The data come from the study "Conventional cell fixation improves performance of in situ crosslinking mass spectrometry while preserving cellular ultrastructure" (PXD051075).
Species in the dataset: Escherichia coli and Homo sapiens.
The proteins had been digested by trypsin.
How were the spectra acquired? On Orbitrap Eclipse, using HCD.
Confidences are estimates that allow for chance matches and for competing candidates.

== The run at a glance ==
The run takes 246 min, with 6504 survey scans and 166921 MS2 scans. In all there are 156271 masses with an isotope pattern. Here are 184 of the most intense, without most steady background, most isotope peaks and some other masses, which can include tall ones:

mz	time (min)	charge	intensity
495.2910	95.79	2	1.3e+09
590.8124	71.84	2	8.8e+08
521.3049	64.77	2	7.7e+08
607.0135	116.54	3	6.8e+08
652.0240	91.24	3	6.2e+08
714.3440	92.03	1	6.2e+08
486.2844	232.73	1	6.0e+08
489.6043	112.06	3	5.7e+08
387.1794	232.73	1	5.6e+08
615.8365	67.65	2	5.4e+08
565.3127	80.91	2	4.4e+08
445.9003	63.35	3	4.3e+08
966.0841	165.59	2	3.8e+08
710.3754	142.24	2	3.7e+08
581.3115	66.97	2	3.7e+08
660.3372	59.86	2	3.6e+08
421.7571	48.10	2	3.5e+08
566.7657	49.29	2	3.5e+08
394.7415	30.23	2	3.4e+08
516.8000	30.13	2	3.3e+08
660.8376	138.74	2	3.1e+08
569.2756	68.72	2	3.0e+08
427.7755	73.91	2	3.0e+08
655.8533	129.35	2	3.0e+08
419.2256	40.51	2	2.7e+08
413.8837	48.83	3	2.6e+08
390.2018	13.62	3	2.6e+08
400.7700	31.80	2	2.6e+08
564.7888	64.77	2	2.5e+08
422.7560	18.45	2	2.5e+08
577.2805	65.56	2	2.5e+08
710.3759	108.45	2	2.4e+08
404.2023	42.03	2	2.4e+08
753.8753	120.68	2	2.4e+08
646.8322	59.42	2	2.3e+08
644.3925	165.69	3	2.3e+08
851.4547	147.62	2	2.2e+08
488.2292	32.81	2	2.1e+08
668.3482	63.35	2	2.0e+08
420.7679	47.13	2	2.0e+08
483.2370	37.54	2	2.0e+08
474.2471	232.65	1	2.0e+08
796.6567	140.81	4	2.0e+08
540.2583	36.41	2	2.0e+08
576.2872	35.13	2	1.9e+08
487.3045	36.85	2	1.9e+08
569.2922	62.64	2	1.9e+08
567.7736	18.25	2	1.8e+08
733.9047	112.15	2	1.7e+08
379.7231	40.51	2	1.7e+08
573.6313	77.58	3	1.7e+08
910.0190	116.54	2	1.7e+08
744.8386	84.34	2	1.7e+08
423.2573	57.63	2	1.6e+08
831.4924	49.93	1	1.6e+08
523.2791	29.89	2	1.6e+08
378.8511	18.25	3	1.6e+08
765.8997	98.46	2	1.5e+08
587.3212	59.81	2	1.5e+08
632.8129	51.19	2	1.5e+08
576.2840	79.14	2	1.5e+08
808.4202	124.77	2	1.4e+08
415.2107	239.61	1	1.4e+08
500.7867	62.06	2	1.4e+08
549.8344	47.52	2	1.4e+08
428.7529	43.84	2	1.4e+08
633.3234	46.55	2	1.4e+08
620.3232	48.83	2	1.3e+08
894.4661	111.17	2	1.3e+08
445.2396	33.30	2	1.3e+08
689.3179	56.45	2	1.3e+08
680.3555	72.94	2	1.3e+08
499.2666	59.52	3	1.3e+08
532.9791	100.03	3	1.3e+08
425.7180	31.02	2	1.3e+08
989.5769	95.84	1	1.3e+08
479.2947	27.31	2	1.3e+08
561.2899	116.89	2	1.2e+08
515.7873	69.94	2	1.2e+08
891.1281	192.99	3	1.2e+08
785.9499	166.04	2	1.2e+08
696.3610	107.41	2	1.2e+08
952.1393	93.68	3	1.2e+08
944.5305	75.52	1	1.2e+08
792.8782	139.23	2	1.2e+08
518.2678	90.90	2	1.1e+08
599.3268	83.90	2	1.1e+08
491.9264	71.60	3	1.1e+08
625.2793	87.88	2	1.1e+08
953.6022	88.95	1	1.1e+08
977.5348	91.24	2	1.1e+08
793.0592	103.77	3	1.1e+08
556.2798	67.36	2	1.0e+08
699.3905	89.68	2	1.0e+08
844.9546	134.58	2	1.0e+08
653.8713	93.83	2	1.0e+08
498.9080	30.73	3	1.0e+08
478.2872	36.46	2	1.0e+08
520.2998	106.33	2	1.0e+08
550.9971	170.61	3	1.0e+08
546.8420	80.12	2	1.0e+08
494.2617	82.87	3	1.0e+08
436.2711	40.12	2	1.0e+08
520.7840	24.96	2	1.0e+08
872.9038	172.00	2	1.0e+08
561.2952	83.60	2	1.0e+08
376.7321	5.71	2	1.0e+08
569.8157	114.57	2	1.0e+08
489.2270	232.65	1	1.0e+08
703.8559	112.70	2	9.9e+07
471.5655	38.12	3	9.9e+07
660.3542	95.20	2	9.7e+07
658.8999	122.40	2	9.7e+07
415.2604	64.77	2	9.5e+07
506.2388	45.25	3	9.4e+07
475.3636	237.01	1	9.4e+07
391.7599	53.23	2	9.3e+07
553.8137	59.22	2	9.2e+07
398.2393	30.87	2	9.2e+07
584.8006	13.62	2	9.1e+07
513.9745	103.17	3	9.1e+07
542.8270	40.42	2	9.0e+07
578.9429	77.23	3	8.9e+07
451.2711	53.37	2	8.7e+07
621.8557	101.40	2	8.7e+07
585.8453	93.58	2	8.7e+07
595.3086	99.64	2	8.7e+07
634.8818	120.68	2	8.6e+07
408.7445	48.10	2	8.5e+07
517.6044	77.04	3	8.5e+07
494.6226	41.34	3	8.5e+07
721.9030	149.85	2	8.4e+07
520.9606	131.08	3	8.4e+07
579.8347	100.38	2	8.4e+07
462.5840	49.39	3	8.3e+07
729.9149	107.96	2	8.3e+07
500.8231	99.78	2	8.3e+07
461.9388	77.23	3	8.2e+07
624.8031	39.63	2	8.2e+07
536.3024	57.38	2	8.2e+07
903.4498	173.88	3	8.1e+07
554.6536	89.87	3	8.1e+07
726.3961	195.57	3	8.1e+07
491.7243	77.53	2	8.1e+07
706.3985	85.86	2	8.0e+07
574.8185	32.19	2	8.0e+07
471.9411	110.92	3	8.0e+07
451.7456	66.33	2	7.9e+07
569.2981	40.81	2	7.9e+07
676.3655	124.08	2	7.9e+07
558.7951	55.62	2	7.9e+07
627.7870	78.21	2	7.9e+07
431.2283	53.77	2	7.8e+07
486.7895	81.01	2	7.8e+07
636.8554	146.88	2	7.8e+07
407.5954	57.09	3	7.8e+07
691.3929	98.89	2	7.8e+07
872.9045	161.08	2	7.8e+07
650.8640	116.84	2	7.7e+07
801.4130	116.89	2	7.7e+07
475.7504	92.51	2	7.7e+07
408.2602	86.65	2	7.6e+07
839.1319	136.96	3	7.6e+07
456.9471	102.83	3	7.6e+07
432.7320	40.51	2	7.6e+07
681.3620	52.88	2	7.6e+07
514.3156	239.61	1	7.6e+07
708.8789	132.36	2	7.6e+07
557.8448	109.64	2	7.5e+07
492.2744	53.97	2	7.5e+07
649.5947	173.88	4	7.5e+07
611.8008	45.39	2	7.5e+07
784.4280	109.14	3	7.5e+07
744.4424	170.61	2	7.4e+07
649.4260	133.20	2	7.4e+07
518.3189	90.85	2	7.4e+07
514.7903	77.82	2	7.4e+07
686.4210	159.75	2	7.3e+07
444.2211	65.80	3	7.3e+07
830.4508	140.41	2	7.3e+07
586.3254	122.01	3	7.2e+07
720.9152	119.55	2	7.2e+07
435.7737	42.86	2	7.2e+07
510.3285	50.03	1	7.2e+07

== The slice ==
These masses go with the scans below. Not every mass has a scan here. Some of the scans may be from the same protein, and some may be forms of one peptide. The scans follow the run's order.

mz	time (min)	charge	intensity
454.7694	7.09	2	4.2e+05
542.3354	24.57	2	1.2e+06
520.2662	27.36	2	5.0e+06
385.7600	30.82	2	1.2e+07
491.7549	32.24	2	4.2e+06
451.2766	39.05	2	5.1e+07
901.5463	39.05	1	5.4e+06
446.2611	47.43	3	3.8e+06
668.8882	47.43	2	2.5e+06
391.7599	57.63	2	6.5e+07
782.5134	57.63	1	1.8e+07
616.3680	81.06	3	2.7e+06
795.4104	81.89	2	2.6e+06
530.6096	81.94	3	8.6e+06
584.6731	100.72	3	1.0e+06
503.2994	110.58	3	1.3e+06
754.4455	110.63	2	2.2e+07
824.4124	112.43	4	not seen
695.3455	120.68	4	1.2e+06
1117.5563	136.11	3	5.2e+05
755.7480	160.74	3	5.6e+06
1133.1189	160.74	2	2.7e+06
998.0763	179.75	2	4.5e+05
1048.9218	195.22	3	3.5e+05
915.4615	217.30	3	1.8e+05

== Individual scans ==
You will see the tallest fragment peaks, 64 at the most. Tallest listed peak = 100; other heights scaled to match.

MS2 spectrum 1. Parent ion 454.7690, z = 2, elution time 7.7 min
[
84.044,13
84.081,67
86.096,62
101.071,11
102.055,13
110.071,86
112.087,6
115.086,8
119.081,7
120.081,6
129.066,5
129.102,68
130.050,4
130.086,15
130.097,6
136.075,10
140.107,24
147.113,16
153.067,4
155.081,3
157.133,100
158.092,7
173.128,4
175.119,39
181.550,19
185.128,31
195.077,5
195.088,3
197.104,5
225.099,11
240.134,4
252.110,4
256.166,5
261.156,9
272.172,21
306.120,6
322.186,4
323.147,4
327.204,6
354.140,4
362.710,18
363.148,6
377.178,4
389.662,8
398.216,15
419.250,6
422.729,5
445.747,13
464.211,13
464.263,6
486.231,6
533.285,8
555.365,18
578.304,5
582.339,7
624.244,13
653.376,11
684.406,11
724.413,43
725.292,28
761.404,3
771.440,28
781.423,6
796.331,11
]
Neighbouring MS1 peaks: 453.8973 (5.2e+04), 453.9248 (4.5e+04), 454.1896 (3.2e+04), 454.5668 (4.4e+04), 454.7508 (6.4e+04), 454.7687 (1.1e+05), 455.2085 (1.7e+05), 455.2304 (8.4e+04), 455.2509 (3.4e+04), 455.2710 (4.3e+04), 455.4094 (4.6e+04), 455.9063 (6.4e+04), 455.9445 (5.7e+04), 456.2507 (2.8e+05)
Best hit: AIAAK[Propionyl]HNK
Estimated confidence: highly likely
Peak labels: 84.081 imm K-17 | 86.096 imm L/I | 110.071 imm H | 129.102 y1-18 | 130.086 y1-17 | 147.113 y1 | 157.133 a2 | 185.128 b2 | 252.110 internal HN | 256.166 b3 | 261.156 y2 | 322.186 internal K[Propionyl]H | 327.204 b4 | 362.710 y6^2+ | 398.216 y3 | 419.250 y7^2+ | 464.263 internal AAK[Propionyl]H | 582.339 y4 | 653.376 y5 | 724.413 y6

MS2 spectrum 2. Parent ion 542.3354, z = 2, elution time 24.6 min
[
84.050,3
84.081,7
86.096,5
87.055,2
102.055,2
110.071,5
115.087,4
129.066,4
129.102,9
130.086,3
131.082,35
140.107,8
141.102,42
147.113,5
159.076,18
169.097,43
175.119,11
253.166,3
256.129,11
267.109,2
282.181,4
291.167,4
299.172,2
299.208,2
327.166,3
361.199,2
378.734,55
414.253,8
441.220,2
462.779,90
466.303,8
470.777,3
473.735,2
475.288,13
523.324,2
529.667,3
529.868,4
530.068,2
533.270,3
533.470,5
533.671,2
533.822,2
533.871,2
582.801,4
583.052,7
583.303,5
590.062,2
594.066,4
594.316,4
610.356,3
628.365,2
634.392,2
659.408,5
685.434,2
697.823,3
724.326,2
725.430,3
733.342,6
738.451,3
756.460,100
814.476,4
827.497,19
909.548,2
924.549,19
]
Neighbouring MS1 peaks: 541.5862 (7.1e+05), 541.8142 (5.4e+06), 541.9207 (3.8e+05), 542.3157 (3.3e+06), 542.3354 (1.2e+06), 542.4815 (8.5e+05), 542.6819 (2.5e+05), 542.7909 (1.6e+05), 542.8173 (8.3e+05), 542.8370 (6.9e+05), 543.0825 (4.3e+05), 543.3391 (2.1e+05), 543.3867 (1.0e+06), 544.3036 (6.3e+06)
Best hit: LREQVVK[Propionyl]R
Estimated confidence: about even
Peak labels: 86.096 imm L/I | 102.055 imm E | 175.119 y1 | 253.166 b2-17 | 533.822 parent-17^2+ | 685.434 y5 | 725.430 b6 | 814.476 y6 | 909.548 b7

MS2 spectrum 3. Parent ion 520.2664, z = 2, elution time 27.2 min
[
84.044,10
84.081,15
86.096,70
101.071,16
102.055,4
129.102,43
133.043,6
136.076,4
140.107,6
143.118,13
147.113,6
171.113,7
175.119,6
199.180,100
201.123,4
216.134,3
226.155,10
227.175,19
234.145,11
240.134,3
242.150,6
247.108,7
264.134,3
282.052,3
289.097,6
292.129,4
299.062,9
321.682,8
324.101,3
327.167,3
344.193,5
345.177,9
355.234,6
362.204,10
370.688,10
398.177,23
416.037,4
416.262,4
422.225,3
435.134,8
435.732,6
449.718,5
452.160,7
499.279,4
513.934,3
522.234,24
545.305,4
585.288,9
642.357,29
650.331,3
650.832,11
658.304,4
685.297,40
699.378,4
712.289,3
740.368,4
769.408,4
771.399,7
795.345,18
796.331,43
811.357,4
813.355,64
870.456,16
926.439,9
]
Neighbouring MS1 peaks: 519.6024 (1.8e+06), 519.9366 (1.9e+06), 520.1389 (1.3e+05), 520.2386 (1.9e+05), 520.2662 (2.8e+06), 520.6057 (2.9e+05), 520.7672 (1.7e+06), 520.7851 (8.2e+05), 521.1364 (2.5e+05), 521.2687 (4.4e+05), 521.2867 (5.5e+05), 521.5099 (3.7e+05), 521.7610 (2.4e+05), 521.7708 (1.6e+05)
Best hit: LIQYC[Carbamidomethyl]QSK
Estimated confidence: almost certain
Peak labels: 84.044 imm Q-17 | 84.081 imm K-17 | 86.096 imm L/I | 101.071 imm Q | 129.102 y1-18 | 133.043 imm C(cam) | 136.076 imm Y | 147.113 y1 | 199.180 a2 | 216.134 y2-18 | 227.175 b2 | 234.145 y2 | 242.150 internal IQ | 264.134 internal QY-28 | 289.097 internal C[Carbamidomethyl]Q | 292.129 internal QY | 324.101 internal YC[Carbamidomethyl] | 344.193 y3-18 | 345.177 y3-17 | 355.234 b3 | 362.204 y3 | 398.177 y6-18^2+ | 452.160 internal QYC[Carbamidomethyl] | 522.234 y4 | 685.297 y5 | 795.345 y6-18 | 796.331 y6-17 | 813.355 y6 | 926.439 y7

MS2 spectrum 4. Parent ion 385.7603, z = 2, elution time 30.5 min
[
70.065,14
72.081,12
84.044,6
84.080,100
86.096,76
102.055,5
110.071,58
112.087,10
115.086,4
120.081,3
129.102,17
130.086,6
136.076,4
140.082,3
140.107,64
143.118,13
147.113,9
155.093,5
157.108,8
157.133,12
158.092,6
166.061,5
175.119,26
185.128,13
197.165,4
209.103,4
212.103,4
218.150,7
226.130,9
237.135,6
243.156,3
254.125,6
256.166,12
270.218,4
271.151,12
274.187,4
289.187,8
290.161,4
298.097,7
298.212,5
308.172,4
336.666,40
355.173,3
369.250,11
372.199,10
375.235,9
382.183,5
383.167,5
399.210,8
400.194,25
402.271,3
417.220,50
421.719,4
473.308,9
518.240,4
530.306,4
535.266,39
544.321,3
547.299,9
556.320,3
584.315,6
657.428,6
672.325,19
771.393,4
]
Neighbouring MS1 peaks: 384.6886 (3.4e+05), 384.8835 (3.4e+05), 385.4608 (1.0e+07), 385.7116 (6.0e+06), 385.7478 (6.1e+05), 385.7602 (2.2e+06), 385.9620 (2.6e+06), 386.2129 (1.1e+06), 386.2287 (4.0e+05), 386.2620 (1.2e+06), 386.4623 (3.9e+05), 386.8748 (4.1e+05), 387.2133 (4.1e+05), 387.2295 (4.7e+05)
Best hit: IK[Propionyl]AIAAK
Estimated confidence: more likely than not
Peak labels: 84.080 imm K-17 | 86.096 imm L/I | 129.102 y1-18 | 130.086 y1-17 | 147.113 y1 | 218.150 y2 | 270.218 a2 | 289.187 y3 | 298.212 b2 | 369.250 b3 | 402.271 y4 | 473.308 y5 | 657.428 y6

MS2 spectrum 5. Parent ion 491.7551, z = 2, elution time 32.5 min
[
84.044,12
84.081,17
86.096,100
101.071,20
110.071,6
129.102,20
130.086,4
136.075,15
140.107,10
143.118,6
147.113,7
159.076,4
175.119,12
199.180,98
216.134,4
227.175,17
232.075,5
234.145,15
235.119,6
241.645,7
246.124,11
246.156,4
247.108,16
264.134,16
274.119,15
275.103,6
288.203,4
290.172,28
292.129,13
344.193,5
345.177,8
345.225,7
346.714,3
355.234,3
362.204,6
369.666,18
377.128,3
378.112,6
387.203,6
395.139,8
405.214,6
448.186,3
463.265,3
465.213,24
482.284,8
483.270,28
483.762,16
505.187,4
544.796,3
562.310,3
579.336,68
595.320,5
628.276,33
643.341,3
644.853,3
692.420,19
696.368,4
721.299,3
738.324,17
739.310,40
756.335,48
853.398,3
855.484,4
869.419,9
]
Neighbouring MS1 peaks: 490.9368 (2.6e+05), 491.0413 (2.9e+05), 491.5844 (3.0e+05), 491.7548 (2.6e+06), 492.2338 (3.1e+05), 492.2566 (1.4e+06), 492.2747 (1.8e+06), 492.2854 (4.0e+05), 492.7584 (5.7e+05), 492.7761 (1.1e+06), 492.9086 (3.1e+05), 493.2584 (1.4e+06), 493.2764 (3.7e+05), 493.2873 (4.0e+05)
Relative to scan 3, this peptide measures about 57.02 Da lighter. Recurring here: that scan's b2, b3, y1, y2 and y3. Moved by the same mass: scan 3's y4 to 465.213, y5 to 628.276, y6 to 756.335, y7 to 869.419.
Best hit: LIQYCQSK
Estimated confidence: almost certain
Peak labels: 84.044 imm Q-17 | 84.081 imm K-17 | 86.096 imm L/I | 101.071 imm Q | 129.102 y1-18 | 130.086 y1-17 | 136.075 imm Y | 147.113 y1 | 199.180 a2 | 216.134 y2-18 | 227.175 b2 | 232.075 internal CQ | 234.145 y2 | 264.134 internal QY-28 | 292.129 internal QY | 344.193 y3-18 | 345.177 y3-17 | 355.234 b3 | 362.204 y3 | 369.666 y6-18^2+ | 395.139 internal QYC | 405.214 internal IQY | 448.186 y4-17 | 465.213 y4 | 628.276 y5 | 738.324 y6-18 | 739.310 y6-17 | 756.335 y6 | 869.419 y7

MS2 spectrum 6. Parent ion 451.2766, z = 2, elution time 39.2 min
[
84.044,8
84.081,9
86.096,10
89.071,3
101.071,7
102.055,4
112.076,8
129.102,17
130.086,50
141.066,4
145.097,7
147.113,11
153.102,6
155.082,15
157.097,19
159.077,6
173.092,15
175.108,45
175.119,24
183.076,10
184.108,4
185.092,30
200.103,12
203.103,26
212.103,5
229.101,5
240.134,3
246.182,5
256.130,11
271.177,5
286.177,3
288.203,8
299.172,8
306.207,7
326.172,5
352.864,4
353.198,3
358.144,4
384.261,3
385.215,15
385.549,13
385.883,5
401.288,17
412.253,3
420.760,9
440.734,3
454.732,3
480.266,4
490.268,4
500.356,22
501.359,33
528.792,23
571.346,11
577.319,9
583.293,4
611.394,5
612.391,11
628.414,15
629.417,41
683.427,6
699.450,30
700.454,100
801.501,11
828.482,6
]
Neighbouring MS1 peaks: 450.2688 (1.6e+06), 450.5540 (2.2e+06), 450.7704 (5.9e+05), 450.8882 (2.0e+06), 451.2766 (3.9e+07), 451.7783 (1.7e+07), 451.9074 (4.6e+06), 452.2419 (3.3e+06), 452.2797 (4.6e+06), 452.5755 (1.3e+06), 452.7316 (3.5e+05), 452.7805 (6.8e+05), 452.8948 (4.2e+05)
Best hit: TTAQVLIR
Estimated confidence: almost certain
Peak labels: 84.044 imm Q-17 | 86.096 imm L/I | 101.071 imm Q | 175.108 a2 | 175.119 y1 | 185.092 b2-18 | 203.103 b2 | 256.130 b3-18 | 271.177 y2-17 | 288.203 y2 | 299.172 internal AQV | 384.261 y3-17 | 401.288 y3 | 412.253 internal AQVL | 500.356 y4 | 611.394 y5-17 | 628.414 y5 | 699.450 y6

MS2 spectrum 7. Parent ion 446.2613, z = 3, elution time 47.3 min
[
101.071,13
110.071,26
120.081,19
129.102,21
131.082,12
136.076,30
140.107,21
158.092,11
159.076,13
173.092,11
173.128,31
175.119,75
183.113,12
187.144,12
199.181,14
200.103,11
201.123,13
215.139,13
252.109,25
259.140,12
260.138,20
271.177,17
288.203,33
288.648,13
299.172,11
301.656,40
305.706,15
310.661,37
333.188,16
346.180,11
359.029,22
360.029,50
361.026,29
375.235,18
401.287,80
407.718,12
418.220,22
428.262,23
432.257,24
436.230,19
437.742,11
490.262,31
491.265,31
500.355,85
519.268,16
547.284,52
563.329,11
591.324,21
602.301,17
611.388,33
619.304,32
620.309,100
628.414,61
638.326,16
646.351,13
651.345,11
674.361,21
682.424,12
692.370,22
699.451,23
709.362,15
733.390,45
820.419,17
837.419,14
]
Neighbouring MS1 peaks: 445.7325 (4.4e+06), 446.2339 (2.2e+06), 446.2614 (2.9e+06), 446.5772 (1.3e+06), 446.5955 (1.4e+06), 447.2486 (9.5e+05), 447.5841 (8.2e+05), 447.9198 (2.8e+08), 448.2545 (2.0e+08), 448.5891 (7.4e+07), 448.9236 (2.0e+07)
Against scan 6, this peptide measures about 435.22 Da heavier. Recurring here: scan 6's y1, y2, y3, y4, y5 and y6. Moved by the same mass: that scan's b2 to 638.326 (b5 here).
Best hit: HNK[Propionyl]TTAQVLIR
Estimated confidence: highly likely
Peak labels: 101.071 imm Q | 110.071 imm H | 158.092 y1-17 | 173.092 internal TA | 175.119 y1 | 200.103 internal AQ | 252.109 b2 | 260.138 b4-18^2+ | 271.177 y2-17 | 288.203 y2 | 299.172 internal NK[Propionyl] | 310.661 b5-18^2+ | 346.180 b6-18^2+ | 401.287 y3 | 418.220 b3-18 | 436.230 b3 | 500.355 y4 | 519.268 b4-18 | 611.388 y5-17 | 620.309 b5-18 | 628.414 y5 | 638.326 b5 | 682.424 y6-17 | 699.451 y6 | 709.362 b6 | 837.419 b7

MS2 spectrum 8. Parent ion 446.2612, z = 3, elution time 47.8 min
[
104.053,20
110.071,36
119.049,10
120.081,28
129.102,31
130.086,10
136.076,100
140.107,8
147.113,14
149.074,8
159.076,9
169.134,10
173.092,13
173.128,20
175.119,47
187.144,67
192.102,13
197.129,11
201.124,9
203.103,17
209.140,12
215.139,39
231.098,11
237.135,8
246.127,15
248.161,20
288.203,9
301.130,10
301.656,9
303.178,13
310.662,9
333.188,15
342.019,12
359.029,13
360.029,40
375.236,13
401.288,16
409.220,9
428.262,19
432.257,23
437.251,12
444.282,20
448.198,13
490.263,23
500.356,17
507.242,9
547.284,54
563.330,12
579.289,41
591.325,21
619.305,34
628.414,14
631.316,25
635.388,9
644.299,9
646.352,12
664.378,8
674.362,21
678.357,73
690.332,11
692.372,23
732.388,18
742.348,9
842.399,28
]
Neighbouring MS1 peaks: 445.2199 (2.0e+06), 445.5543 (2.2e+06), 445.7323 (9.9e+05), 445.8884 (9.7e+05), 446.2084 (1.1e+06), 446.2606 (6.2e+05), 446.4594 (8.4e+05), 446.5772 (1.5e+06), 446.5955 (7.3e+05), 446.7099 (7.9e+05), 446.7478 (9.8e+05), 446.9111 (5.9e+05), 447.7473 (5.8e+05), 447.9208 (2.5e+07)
Best hit: HNK[Propionyl]TTAQVLIR
Estimated confidence: less likely
Peak labels: 110.071 imm H | 175.119 y1 | 288.203 y2 | 310.662 b5-18^2+ | 401.288 y3 | 500.356 y4 | 628.414 y5

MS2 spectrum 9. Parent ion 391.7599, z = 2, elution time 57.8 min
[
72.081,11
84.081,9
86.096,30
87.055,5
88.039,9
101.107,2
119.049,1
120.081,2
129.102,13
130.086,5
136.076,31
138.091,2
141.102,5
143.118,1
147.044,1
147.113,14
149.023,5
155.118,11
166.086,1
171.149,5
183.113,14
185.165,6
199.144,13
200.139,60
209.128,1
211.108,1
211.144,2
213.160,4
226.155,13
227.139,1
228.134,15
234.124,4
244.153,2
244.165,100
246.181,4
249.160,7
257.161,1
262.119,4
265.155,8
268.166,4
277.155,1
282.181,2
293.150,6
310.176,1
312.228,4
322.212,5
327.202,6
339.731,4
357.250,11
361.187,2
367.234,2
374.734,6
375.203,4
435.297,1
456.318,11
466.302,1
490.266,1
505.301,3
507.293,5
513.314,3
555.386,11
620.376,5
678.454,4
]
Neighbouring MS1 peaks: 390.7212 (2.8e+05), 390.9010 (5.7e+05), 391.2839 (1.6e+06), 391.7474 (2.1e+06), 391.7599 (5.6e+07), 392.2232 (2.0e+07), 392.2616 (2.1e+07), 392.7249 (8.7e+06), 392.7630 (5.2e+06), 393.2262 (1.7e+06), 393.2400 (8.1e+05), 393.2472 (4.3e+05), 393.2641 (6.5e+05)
Best hit: NLVVIPK
Estimated confidence: almost certain
Peak labels: 72.081 imm V | 84.081 imm K-17 | 86.096 imm L/I | 87.055 a1 | 101.107 imm K | 129.102 y1-18 | 130.086 y1-17 | 147.113 y1 | 171.149 internal VV-28 | 185.165 internal LV-28 | 199.144 internal VV | 200.139 a2 | 211.108 b2-17 | 211.144 internal IP | 213.160 internal LV | 226.155 y2-18 | 227.139 y2-17 | 228.134 b2 | 244.165 y2 | 310.176 b3-17 | 312.228 internal LVV | 327.202 b3 | 357.250 y3 | 456.318 y4 | 555.386 y5

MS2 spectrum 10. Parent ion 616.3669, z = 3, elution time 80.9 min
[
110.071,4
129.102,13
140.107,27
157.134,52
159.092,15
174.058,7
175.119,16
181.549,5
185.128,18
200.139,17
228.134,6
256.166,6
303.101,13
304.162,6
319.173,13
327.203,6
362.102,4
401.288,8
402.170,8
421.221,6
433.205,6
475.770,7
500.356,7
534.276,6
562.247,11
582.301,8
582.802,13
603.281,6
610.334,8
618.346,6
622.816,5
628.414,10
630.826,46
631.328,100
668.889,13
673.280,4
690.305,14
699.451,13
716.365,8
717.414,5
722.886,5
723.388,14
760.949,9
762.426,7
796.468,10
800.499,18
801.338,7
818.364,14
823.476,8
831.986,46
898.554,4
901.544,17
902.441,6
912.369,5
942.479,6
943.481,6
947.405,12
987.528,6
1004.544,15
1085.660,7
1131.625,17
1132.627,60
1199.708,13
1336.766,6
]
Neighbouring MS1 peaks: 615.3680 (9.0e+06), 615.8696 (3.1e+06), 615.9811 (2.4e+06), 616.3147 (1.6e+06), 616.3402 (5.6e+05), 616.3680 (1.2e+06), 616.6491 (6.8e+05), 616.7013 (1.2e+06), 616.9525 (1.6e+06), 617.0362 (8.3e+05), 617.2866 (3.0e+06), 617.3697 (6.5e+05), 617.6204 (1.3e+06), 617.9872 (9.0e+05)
Against scan 7, the neutral mass is about 510.32 Da heavier. Recurring here: scan 7's y1, y3, y4, y5 and y6. Moved by the same mass: scan 7's b2 to 762.426 (b7 here).
Best hit: AIAAK[Propionyl]HNK[Propionyl]TTAQVLIR
Estimated confidence: highly likely
Peak labels: 110.071 imm H | 157.134 a2 | 175.119 y1 | 185.128 b2 | 256.166 b3 | 327.203 b4 | 401.288 y3 | 500.356 y4 | 628.414 y5 | 668.889 y11^2+ | 699.451 y6 | 760.949 y12^2+ | 762.426 b7 | 796.468 y13^2+ | 800.499 y7 | 823.476 y14-17^2+ | 831.986 y14^2+ | 901.544 y8 | 1085.660 y9 | 1131.625 b10-17 | 1199.708 y10 | 1336.766 y11

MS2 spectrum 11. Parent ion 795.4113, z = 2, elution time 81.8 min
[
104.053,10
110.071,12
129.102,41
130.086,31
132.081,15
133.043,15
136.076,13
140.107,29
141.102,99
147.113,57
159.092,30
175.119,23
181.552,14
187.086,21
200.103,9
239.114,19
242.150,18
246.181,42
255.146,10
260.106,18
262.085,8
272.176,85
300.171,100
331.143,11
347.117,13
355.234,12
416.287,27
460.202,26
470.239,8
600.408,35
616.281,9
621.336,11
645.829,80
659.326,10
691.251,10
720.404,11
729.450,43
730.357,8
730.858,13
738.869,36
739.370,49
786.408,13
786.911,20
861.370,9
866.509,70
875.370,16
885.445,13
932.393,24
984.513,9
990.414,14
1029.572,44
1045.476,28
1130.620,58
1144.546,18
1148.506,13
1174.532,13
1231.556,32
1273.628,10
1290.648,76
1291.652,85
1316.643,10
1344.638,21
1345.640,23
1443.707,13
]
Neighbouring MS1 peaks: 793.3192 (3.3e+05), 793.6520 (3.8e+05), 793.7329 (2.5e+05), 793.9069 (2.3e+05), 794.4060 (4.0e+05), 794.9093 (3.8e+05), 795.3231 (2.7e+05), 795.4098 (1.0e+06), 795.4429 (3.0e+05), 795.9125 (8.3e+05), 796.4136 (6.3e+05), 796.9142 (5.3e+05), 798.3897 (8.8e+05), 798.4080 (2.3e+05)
Best hit: LWC[Carbamidomethyl]TYHEK[Propionyl]GLVK
Estimated confidence: highly likely
Peak labels: 110.071 imm H | 129.102 y1-18 | 130.086 y1-17 | 133.043 imm C(cam) | 136.076 imm Y | 147.113 y1 | 159.092 imm W | 242.150 internal K[Propionyl]G | 246.181 y2 | 262.085 internal C[Carbamidomethyl]T | 272.176 a2 | 300.171 b2 | 347.117 internal WC[Carbamidomethyl] | 355.234 internal K[Propionyl]GL | 416.287 y4 | 460.202 b3 | 600.408 y5 | 616.281 b9^2+ | 645.829 y10^2+ | 729.450 y6 | 730.357 y11-17^2+ | 730.858 y11-17^2+ isotope | 738.869 y11^2+ | 739.370 y11^2+ isotope | 786.408 parent-18^2+ | 786.911 parent-18^2+ isotope | 861.370 b6 | 866.509 y7 | 990.414 b7 | 1029.572 y8 | 1130.620 y9 | 1174.532 b8 | 1231.556 b9 | 1273.628 y10-17 | 1290.648 y10 | 1291.652 y10 isotope | 1316.643 a10 | 1344.638 b10 | 1345.640 b10 isotope | 1443.707 b11

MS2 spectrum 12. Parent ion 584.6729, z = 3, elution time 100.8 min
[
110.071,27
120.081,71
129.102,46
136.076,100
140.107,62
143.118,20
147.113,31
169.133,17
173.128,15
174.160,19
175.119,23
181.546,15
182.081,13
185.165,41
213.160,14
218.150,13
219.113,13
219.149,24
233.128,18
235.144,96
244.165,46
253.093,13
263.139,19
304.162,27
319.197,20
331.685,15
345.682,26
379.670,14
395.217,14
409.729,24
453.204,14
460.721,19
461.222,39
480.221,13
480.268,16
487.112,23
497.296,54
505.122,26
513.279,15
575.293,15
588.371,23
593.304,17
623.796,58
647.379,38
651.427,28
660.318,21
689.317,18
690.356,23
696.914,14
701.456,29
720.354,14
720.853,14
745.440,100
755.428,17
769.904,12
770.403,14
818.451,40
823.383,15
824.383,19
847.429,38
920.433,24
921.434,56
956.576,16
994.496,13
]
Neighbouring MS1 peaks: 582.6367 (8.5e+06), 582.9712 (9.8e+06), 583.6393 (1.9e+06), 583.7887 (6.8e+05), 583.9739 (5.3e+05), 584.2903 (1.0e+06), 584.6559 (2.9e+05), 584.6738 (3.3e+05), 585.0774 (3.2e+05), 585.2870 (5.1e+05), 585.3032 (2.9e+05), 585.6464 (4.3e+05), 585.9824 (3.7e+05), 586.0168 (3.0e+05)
Best hit: YVPVK[Propionyl]GDHVIGIVTAK
Estimated confidence: highly likely
Peak labels: 110.071 imm H | 129.102 y1-18 | 136.076 imm Y | 147.113 y1 | 218.150 y2 | 235.144 a2 | 263.139 b2 | 319.197 y3 | 497.296 y14^3+ | 588.371 y6 | 647.379 y12^2+ | 690.356 internal PVK[Propionyl]GDH | 696.914 y13^2+ | 701.456 y7 | 745.440 y14^2+

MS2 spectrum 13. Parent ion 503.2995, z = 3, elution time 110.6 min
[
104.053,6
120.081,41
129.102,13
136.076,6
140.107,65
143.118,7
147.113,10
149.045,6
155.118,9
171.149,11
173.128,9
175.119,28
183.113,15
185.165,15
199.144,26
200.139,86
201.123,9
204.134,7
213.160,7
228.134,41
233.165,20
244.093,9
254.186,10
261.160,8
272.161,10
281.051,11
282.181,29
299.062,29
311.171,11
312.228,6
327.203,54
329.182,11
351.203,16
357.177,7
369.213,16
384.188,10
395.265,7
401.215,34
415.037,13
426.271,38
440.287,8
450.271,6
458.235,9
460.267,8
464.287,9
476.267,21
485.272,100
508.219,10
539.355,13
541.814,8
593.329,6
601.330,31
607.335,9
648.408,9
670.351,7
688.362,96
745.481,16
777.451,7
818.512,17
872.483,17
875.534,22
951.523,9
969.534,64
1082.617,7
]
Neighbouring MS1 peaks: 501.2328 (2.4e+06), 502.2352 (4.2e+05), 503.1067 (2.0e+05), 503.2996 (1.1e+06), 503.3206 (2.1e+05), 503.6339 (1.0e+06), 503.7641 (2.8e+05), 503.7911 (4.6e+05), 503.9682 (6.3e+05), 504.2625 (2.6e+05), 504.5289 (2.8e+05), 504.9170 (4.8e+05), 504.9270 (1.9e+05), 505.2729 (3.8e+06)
Against scan 9, this peptide measures about 725.37 Da heavier. Shared peaks include that scan's b2 and b3. Shifted by that mass: scan 9's y1 to 872.483 (y7 here), y2 to 969.534 (y8 here), y3 to 1082.617 (y9 here).
Best hit: NLVVIPK[Propionyl]SVTPER
Estimated confidence: highly likely
Peak labels: 171.149 internal VV-28 | 173.128 internal VT-28 | 175.119 y1 | 183.113 internal VT-18 | 185.165 internal LV-28 | 199.144 internal VV | 200.139 a2 | 201.123 internal VT | 213.160 internal LV | 228.134 b2 | 254.186 internal PK[Propionyl]-28 | 272.161 internal K[Propionyl]S | 282.181 internal PK[Propionyl] | 312.228 internal LVV | 327.203 b3 | 351.203 internal PK[Propionyl]S-18 | 369.213 internal PK[Propionyl]S | 384.188 y3-17 | 395.265 internal IPK[Propionyl] | 401.215 y3 | 426.271 b4 | 476.267 y8-18^2+ | 485.272 y8^2+ | 539.355 b5 | 541.814 y9^2+ | 601.330 y5 | 670.351 y6-18 | 688.362 y6 | 872.483 y7 | 951.523 y8-18 | 969.534 y8 | 1082.617 y9

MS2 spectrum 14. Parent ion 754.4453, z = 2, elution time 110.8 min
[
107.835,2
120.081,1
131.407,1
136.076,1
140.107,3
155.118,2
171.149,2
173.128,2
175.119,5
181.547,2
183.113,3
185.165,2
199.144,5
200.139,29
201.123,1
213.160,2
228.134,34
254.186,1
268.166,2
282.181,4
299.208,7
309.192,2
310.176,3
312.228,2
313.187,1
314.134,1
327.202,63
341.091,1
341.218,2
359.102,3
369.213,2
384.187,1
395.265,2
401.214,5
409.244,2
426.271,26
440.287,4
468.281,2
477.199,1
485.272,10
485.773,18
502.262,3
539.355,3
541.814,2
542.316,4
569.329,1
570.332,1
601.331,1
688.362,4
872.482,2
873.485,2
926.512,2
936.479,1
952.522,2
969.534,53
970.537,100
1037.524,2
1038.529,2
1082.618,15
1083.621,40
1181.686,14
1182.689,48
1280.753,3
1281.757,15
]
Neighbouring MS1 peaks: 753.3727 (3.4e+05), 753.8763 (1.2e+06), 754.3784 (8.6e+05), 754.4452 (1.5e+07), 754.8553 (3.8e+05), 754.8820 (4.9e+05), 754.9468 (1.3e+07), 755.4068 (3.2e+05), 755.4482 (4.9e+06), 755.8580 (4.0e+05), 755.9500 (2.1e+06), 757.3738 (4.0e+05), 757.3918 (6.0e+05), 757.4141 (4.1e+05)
The same neutral mass as scan 13, in a different charge state and at about the same time. Recurring here: that scan's y3, y5, y6, y7, y8, y8^2+, y9 and y9^2+.
Best hit: NLVVIPK[Propionyl]SVTPER
Estimated confidence: highly likely
Peak labels: 171.149 internal VV-28 | 173.128 internal VT-28 | 175.119 y1 | 183.113 internal VT-18 | 185.165 internal LV-28 | 199.144 internal VV | 200.139 a2 | 201.123 internal VT | 213.160 internal LV | 228.134 b2 | 254.186 internal PK[Propionyl]-28 | 282.181 internal PK[Propionyl] | 299.208 a3 | 309.192 b3-18 | 310.176 b3-17 | 312.228 internal LVV | 327.202 b3 | 369.213 internal PK[Propionyl]S | 384.187 y3-17 | 395.265 internal IPK[Propionyl] | 401.214 y3 | 409.244 b4-17 | 426.271 b4 | 468.281 internal PK[Propionyl]SV | 485.272 y8^2+ | 502.262 y4 | 539.355 b5 | 541.814 y9^2+ | 569.329 internal PK[Propionyl]SVT | 601.331 y5 | 688.362 y6 | 872.482 y7 | 969.534 y8 | 1082.618 y9 | 1181.686 y10 | 1280.753 y11

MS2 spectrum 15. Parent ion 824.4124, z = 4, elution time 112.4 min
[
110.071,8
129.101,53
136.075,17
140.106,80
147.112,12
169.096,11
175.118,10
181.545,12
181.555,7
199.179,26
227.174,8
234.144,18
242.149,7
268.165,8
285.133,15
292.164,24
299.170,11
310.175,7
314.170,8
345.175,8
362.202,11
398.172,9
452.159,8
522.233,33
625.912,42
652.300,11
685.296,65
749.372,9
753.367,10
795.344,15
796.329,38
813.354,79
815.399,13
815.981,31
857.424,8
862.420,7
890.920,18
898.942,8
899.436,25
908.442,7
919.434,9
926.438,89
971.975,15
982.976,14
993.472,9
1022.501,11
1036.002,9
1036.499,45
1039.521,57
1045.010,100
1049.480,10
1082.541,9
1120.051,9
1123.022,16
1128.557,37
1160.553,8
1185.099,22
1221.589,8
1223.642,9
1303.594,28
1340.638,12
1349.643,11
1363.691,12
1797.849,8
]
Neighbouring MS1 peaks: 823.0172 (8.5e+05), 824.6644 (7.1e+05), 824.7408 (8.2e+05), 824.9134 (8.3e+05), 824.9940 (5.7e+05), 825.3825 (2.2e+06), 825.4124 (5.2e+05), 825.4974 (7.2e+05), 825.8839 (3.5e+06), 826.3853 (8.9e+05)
Relative to scan 3, this peptide measures about 2255.10 Da heavier. Shared peaks include that scan's y1, y2, y3, y4, y5, y6 and y7.
Best hit: YKPAVNQIEC[Carbamidomethyl]HPYLTQEK[Propionyl]LIQYC[Carbamidomethyl]QSK
Estimated confidence: highly likely
Peak labels: 110.071 imm H | 129.101 y1-18 | 136.075 imm Y | 147.112 y1 | 169.096 internal PA | 199.179 internal LI-28 | 227.174 internal LI | 234.144 y2 | 242.149 internal QI | 268.165 internal PAV | 292.164 b2 | 314.170 internal EK[Propionyl] | 345.175 y3-17 | 362.202 y3 | 398.172 y6-18^2+ | 452.159 internal QYC[Carbamidomethyl] | 522.233 y4 | 685.296 y5 | 795.344 y6-18 | 796.329 y6-17 | 813.354 y6 | 857.424 b14^2+ | 898.942 b15-18^2+ | 899.436 b15-17^2+ | 926.438 y7 | 971.975 b16^2+ | 1022.501 y8-17 | 1036.499 b17^2+ | 1039.521 y8 | 1120.051 b18-17^2+ | 1128.557 b18^2+ | 1185.099 b19^2+ | 1223.642 y9 | 1340.638 b11 | 1797.849 b15-17

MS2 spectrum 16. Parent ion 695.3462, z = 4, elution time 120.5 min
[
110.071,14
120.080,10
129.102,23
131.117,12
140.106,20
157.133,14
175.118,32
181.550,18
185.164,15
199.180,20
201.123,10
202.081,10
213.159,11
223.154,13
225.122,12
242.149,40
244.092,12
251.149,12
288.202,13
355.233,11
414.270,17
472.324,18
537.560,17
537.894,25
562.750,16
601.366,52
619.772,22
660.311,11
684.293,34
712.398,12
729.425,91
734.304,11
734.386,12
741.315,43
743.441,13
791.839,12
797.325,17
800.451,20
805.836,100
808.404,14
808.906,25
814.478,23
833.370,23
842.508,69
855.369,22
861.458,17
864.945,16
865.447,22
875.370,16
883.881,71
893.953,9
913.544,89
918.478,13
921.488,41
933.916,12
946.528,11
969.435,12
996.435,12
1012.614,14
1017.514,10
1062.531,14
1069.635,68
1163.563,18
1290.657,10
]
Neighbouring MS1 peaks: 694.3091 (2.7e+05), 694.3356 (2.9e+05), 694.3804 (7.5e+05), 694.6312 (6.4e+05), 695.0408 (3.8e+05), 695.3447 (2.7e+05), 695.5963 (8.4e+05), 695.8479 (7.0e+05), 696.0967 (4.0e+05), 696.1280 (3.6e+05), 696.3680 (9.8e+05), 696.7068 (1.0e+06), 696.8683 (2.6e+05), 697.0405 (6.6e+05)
Best hit: HIDC[Carbamidomethyl]AHVYQNENEVGVAIQEK[Propionyl]LR
Estimated confidence: highly likely
Peak labels: 110.071 imm H | 175.118 y1 | 223.154 a2 | 242.149 internal IQ | 244.092 internal NE | 251.149 b2 | 288.202 y2 | 472.324 y3 | 537.560 b13^3+ | 537.894 b13^3+ isotope | 562.750 b9^2+ | 601.366 y4 | 619.772 b10^2+ | 684.293 b11^2+ | 712.398 y5-17 | 729.425 y5 | 734.304 b6 | 741.315 b12^2+ | 797.325 b13-17^2+ | 805.836 b13^2+ | 833.370 b7 | 842.508 y6 | 855.369 b14^2+ | 875.370 b15-17^2+ | 883.881 b15^2+ | 913.544 y7 | 996.435 b8 | 1012.614 y8 | 1069.635 y9

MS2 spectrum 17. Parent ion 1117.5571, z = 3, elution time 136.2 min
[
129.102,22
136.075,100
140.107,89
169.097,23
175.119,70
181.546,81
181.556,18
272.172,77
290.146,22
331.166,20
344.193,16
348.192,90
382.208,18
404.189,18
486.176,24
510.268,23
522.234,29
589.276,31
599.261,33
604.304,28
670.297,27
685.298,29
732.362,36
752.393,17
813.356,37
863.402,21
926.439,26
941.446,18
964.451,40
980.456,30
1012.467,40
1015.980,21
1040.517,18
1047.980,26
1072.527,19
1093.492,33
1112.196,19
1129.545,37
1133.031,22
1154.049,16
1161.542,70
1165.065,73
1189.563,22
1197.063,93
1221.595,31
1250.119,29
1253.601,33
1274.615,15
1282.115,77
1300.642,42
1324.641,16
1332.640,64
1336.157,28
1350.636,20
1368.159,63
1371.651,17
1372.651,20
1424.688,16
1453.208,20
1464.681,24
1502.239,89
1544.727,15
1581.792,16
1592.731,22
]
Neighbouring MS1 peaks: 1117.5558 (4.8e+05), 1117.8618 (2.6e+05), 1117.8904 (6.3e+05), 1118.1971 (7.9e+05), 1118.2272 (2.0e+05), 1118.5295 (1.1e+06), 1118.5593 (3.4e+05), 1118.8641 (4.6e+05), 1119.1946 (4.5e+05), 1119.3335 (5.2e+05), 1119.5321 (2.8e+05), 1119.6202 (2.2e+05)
Best hit: YK[Propionyl]PAVNQIEC[Carbamidomethyl]HPYLTQEK[Propionyl]LIQYC[Carbamidomethyl]QSK
Estimated confidence: about even
Peak labels: 129.102 y1-18 | 136.075 imm Y | 331.166 b2-17 | 344.193 y3-18 | 348.192 b2 | 382.208 internal PAVN | 510.268 internal PAVNQ | 522.234 y4 | 685.298 y5 | 732.362 y11-17^2+ | 813.356 y6 | 926.439 y7 | 1502.239 y24^2+ | 1581.792 y12

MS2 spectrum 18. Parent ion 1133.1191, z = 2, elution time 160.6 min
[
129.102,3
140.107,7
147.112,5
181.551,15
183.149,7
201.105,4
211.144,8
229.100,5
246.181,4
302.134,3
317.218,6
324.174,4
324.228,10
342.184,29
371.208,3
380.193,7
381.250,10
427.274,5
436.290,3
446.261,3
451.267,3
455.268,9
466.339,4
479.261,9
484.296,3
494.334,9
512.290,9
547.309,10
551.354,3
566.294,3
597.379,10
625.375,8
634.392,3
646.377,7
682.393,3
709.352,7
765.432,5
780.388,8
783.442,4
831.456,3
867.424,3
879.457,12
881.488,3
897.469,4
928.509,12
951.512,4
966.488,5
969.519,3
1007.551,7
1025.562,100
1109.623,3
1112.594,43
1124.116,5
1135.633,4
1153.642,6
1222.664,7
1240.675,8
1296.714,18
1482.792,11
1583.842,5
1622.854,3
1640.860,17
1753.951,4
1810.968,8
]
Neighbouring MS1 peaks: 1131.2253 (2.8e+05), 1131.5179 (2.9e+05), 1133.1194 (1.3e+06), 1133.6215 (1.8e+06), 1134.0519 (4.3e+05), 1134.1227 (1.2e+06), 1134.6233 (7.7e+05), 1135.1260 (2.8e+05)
Best hit: MPILGLGTWK[Propionyl]SPPGQVTEAVK
Estimated confidence: highly likely
Peak labels: 129.102 y1-18 | 147.112 y1 | 183.149 internal PI-28 | 201.105 a2 | 211.144 internal PI | 229.100 b2 | 246.181 y2 | 302.134 internal TEA | 317.218 y3 | 324.174 b3-18 | 324.228 internal PIL | 342.184 b3 | 371.208 internal WK[Propionyl] | 380.193 internal PPGQ | 381.250 internal PILG | 427.274 a4 | 446.261 y4 | 455.268 b4 | 479.261 internal PPGQV | 484.296 a5 | 494.334 internal PILGL | 512.290 b5 | 547.309 y5 | 551.354 internal PILGLG | 597.379 a6 | 625.375 b6 | 646.377 y6 | 682.393 b7 | 765.432 b8-18 | 783.442 b8 | 831.456 y8 | 897.469 y17-17^2+ | 928.509 y9 | 951.512 b9-18 | 969.519 b9 | 1007.551 y10-18 | 1025.562 y10 | 1112.594 y11 | 1124.116 parent-18^2+ | 1135.633 b10-18 | 1153.642 b10 | 1222.664 b11-18 | 1240.675 b11 | 1296.714 y12 | 1482.792 y13 | 1583.842 y14 | 1622.854 y15-18 | 1640.860 y15 | 1753.951 y16 | 1810.968 y17

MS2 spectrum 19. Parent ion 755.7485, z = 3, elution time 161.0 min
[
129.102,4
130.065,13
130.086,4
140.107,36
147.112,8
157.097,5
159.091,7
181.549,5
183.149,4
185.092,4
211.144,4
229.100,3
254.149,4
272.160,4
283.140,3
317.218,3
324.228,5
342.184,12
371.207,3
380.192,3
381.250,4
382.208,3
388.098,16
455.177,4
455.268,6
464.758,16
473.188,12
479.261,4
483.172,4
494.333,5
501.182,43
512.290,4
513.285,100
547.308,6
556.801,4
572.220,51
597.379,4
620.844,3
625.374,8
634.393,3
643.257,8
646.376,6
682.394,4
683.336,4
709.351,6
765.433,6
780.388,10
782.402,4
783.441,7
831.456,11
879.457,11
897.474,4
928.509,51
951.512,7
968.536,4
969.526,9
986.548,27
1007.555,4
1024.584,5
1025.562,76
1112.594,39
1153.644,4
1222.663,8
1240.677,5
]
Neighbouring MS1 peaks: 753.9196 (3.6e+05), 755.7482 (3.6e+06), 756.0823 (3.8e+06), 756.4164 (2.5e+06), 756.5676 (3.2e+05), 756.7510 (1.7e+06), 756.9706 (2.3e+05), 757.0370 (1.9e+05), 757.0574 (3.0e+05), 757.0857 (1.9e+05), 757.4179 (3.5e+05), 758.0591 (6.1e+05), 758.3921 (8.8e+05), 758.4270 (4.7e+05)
Same neutral mass as scan 18, in a different charge state and at about the same time. Recurring here: scan 18's y1, y3, y5, y6, y8, y9, y10 and y11.
Best hit: MPILGLGTWK[Propionyl]SPPGQVTEAVK
Estimated confidence: highly likely
Peak labels: 129.102 y1-18 | 130.086 y1-17 | 147.112 y1 | 157.097 internal SP-28 | 159.091 imm W | 183.149 internal PI-28 | 185.092 internal SP | 211.144 internal PI | 229.100 b2 | 254.149 internal K[Propionyl]S-18 | 272.160 internal K[Propionyl]S | 283.140 internal PGQ | 317.218 y3 | 324.228 internal PIL | 342.184 b3 | 371.207 internal WK[Propionyl] | 380.192 internal PPGQ | 381.250 internal PILG | 382.208 internal PGQV | 455.268 b4 | 464.758 y9^2+ | 479.261 internal PPGQV | 494.333 internal PILGL | 512.290 b5 | 513.285 y10^2+ | 547.308 y5 | 556.801 y11^2+ | 597.379 a6 | 620.844 b11^2+ | 625.374 b6 | 646.376 y6 | 682.394 b7 | 765.433 b8-18 | 783.441 b8 | 831.456 y8 | 897.474 y17-17^2+ | 928.509 y9 | 951.512 b9-18 | 969.526 b9 | 1007.555 y10-18 | 1025.562 y10 | 1112.594 y11 | 1153.644 b10 | 1222.663 b11-18 | 1240.677 b11

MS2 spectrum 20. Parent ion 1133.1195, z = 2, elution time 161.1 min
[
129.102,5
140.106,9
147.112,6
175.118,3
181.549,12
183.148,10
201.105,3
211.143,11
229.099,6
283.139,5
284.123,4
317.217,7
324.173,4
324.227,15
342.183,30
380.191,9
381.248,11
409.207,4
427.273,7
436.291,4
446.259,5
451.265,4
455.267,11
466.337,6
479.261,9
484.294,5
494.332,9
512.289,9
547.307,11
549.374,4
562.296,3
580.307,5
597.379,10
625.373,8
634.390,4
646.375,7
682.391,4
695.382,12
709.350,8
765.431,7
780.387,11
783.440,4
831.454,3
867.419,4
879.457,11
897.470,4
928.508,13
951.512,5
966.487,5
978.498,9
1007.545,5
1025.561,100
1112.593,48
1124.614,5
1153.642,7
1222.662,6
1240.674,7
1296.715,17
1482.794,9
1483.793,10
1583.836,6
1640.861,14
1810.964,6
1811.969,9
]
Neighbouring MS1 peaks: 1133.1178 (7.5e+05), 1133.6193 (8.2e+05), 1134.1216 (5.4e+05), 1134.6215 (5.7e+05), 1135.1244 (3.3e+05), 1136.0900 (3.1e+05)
The same neutral mass as scan 19, at another charge and at about the same time. Shared peaks include scan 19's y1, y3, y5, y6, y8, y9, y10 and y11.
Best hit: MPILGLGTWK[Propionyl]SPPGQVTEAVK
Estimated confidence: highly likely
Peak labels: 129.102 y1-18 | 147.112 y1 | 183.148 internal PI-28 | 201.105 a2 | 211.143 internal PI | 229.099 b2 | 283.139 internal PGQ | 317.217 y3 | 324.173 b3-18 | 324.227 internal PIL | 342.183 b3 | 380.191 internal PPGQ | 381.248 internal PILG | 427.273 a4 | 446.259 y4 | 455.267 b4 | 479.261 internal PPGQV | 484.294 a5 | 494.332 internal PILGL | 512.289 b5 | 547.307 y5 | 580.307 internal PPGQVT | 597.379 a6 | 625.373 b6 | 646.375 y6 | 682.391 b7 | 765.431 b8-18 | 783.440 b8 | 831.454 y8 | 897.470 y17-17^2+ | 928.508 y9 | 951.512 b9-18 | 1007.545 y10-18 | 1025.561 y10 | 1112.593 y11 | 1153.642 b10 | 1222.662 b11-18 | 1240.674 b11 | 1296.715 y12 | 1482.794 y13 | 1483.793 y13 isotope | 1583.836 y14 | 1640.861 y15 | 1810.964 y17 | 1811.969 y17 isotope

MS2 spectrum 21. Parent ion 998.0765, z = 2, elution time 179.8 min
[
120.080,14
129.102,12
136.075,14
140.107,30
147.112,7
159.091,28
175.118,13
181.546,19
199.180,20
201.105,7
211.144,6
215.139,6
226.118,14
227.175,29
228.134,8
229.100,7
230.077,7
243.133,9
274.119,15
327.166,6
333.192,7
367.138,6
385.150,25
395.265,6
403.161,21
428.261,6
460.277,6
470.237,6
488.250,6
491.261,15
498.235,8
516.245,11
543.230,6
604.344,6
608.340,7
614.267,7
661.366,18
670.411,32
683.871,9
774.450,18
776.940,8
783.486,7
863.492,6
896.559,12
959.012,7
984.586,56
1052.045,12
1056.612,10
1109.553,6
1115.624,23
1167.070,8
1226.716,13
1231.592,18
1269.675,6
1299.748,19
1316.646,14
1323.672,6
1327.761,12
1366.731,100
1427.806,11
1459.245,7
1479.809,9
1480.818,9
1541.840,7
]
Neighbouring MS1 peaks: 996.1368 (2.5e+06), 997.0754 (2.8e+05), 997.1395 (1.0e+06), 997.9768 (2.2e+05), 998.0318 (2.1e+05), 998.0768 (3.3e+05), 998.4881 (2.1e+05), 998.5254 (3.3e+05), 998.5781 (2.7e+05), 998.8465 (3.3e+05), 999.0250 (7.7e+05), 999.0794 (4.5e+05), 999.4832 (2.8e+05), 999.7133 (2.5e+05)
Best hit: LLLNNGAK[Propionyl]MPILGLGTWK
Estimated confidence: highly likely
Peak labels: 129.102 y1-18 | 147.112 y1 | 159.091 imm W | 199.180 a2 | 227.175 b2 | 228.134 internal GLG | 333.192 y2 | 491.261 y4 | 604.344 y5 | 608.340 b6-17 | 661.366 y6 | 774.450 y7 | 863.492 b8-17 | 984.586 y9 | 1115.624 y10 | 1299.748 y11 | 1427.806 y13 | 1541.840 y14

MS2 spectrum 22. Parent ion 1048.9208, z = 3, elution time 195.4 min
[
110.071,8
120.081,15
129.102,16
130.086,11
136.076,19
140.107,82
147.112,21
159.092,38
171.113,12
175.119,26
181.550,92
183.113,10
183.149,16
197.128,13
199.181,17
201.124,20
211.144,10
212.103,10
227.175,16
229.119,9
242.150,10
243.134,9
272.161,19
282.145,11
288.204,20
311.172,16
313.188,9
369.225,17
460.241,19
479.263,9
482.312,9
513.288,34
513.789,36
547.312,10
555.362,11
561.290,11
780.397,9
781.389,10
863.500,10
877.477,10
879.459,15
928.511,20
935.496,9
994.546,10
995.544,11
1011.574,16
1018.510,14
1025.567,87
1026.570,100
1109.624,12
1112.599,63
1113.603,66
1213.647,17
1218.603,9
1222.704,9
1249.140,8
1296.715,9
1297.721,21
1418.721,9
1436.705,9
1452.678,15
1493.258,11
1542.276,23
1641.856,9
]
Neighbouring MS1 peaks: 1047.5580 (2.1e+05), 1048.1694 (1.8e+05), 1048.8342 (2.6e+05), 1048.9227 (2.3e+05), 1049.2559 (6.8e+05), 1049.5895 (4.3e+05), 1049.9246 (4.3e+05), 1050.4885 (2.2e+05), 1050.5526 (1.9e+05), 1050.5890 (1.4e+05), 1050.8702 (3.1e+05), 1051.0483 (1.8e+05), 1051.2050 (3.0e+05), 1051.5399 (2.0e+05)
Best hit: LLLNNGAK[Propionyl]MPILGLGTWK[Propionyl]SPPGQVTEAVK
Estimated confidence: less likely
Peak labels: 129.102 y1-18 | 130.086 y1-17 | 147.112 y1 | 159.092 imm W | 199.181 a2 | 227.175 b2 | 272.161 internal LGT | 282.145 internal SPP | 313.188 internal GAK[Propionyl] | 479.263 internal PPGQV | 513.288 y10^2+ | 513.789 y10^2+ isotope | 547.312 y5 | 863.500 b8-17 | 877.477 y16^2+ | 928.511 y9 | 994.546 b9-17 | 995.544 b9-17 isotope | 1011.574 b9 | 1025.567 y10 | 1026.570 y10 isotope | 1112.599 y11 | 1113.603 y11 isotope | 1296.715 y12

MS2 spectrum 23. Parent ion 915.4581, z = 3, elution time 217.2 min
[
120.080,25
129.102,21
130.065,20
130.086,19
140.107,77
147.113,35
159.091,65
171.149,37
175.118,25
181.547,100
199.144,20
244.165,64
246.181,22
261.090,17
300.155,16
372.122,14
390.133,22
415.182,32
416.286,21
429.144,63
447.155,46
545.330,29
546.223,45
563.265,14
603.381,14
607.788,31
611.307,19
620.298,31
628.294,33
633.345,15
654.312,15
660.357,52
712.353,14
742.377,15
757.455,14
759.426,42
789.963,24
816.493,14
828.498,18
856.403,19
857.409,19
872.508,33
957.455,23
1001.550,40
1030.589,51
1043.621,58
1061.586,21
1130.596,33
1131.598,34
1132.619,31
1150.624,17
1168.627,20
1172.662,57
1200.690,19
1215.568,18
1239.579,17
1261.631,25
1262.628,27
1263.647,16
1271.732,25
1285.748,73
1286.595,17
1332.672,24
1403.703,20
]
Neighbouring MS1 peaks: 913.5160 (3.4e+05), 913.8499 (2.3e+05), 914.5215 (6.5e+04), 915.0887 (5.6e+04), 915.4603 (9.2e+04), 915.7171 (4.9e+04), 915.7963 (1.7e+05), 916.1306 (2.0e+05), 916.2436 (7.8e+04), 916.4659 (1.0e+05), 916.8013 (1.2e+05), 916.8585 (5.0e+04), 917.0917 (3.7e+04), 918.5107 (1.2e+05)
Best hit: VVPSDTNILDTWAAMEELVDEGLVK
Estimated confidence: almost certain
Peak labels: 129.102 y1-18 | 130.086 y1-17 | 147.113 y1 | 159.091 imm W | 171.149 a2 | 199.144 b2 | 246.181 y2 | 300.155 internal EGL | 372.122 internal MEE-18 | 390.133 internal MEE | 415.182 internal DEGL | 416.286 y4 | 545.330 y5 | 628.294 internal PSDTNI | 660.357 y6 | 759.426 y7 | 872.508 y8 | 1001.550 y9 | 1130.596 y10 | 1131.598 y10 isotope | 1261.631 y11 | 1262.628 y11 isotope | 1332.672 y12 | 1403.703 y13

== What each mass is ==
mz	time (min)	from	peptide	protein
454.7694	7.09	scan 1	AIAAK[Propionyl]HNK	AKR1B1
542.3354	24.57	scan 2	LREQVVK[Propionyl]R (only a guess)	AKR1B1, if the peptide is right
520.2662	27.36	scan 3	LIQYC[Carbamidomethyl]QSK	AKR1B1
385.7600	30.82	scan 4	IK[Propionyl]AIAAK (uncertain)	AKR1B1, if the peptide is right
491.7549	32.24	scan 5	LIQYCQSK	AKR1B1
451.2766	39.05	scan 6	TTAQVLIR	AKR1B1 (or a close relative)
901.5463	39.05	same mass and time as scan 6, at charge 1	TTAQVLIR	AKR1B1 (or a close relative)
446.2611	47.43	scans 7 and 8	HNK[Propionyl]TTAQVLIR	AKR1B1
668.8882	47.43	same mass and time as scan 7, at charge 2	HNK[Propionyl]TTAQVLIR	AKR1B1
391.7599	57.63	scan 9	NLVVIPK	AKR1B1
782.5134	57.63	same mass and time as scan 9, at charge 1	NLVVIPK	AKR1B1
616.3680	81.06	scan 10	AIAAK[Propionyl]HNK[Propionyl]TTAQVLIR	AKR1B1
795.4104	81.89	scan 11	LWC[Carbamidomethyl]TYHEK[Propionyl]GLVK	AKR1B1
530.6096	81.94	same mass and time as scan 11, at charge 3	LWC[Carbamidomethyl]TYHEK[Propionyl]GLVK	AKR1B1
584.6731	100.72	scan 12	YVPVK[Propionyl]GDHVIGIVTAK	EXOSC3
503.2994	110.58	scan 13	NLVVIPK[Propionyl]SVTPER	AKR1B1
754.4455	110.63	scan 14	NLVVIPK[Propionyl]SVTPER	AKR1B1
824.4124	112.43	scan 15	YKPAVNQIEC[Carbamidomethyl]HPYLTQEK[Propionyl]LIQYC[Carbamidomethyl]QSK	AKR1B1
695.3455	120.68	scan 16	HIDC[Carbamidomethyl]AHVYQNENEVGVAIQEK[Propionyl]LR	AKR1B1
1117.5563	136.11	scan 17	YK[Propionyl]PAVNQIEC[Carbamidomethyl]HPYLTQEK[Propionyl]LIQYC[Carbamidomethyl]QSK (only a guess)	AKR1B1, if the peptide is right
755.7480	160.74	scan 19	MPILGLGTWK[Propionyl]SPPGQVTEAVK	AKR1B1
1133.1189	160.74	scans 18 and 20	MPILGLGTWK[Propionyl]SPPGQVTEAVK	AKR1B1
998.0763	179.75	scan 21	LLLNNGAK[Propionyl]MPILGLGTWK	AKR1B1
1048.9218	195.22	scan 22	LLLNNGAK[Propionyl]MPILGLGTWK[Propionyl]SPPGQVTEAVK (only a guess)	AKR1B1, if the peptide is right
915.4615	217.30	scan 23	VVPSDTNILDTWAAMEELVDEGLVK	AKR1B1

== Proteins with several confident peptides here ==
- Scans 1, 3, 5, 6, 7, 9, 10, 11, 13, 14, 15, 16, 18, 19, 20, 21 and 23: 13 peptides of Aldo-keto reductase family 1 member B1 (AKR1B1, P15121). These scans cover residues 5-33, 42-64, 79-90, 131-155, 178-203, 236-251 and 257-269 of its 316 residues. 1 of the peptides could also come from a close relative. Scans 2, 4, 8, 17 and 22 may belong here too.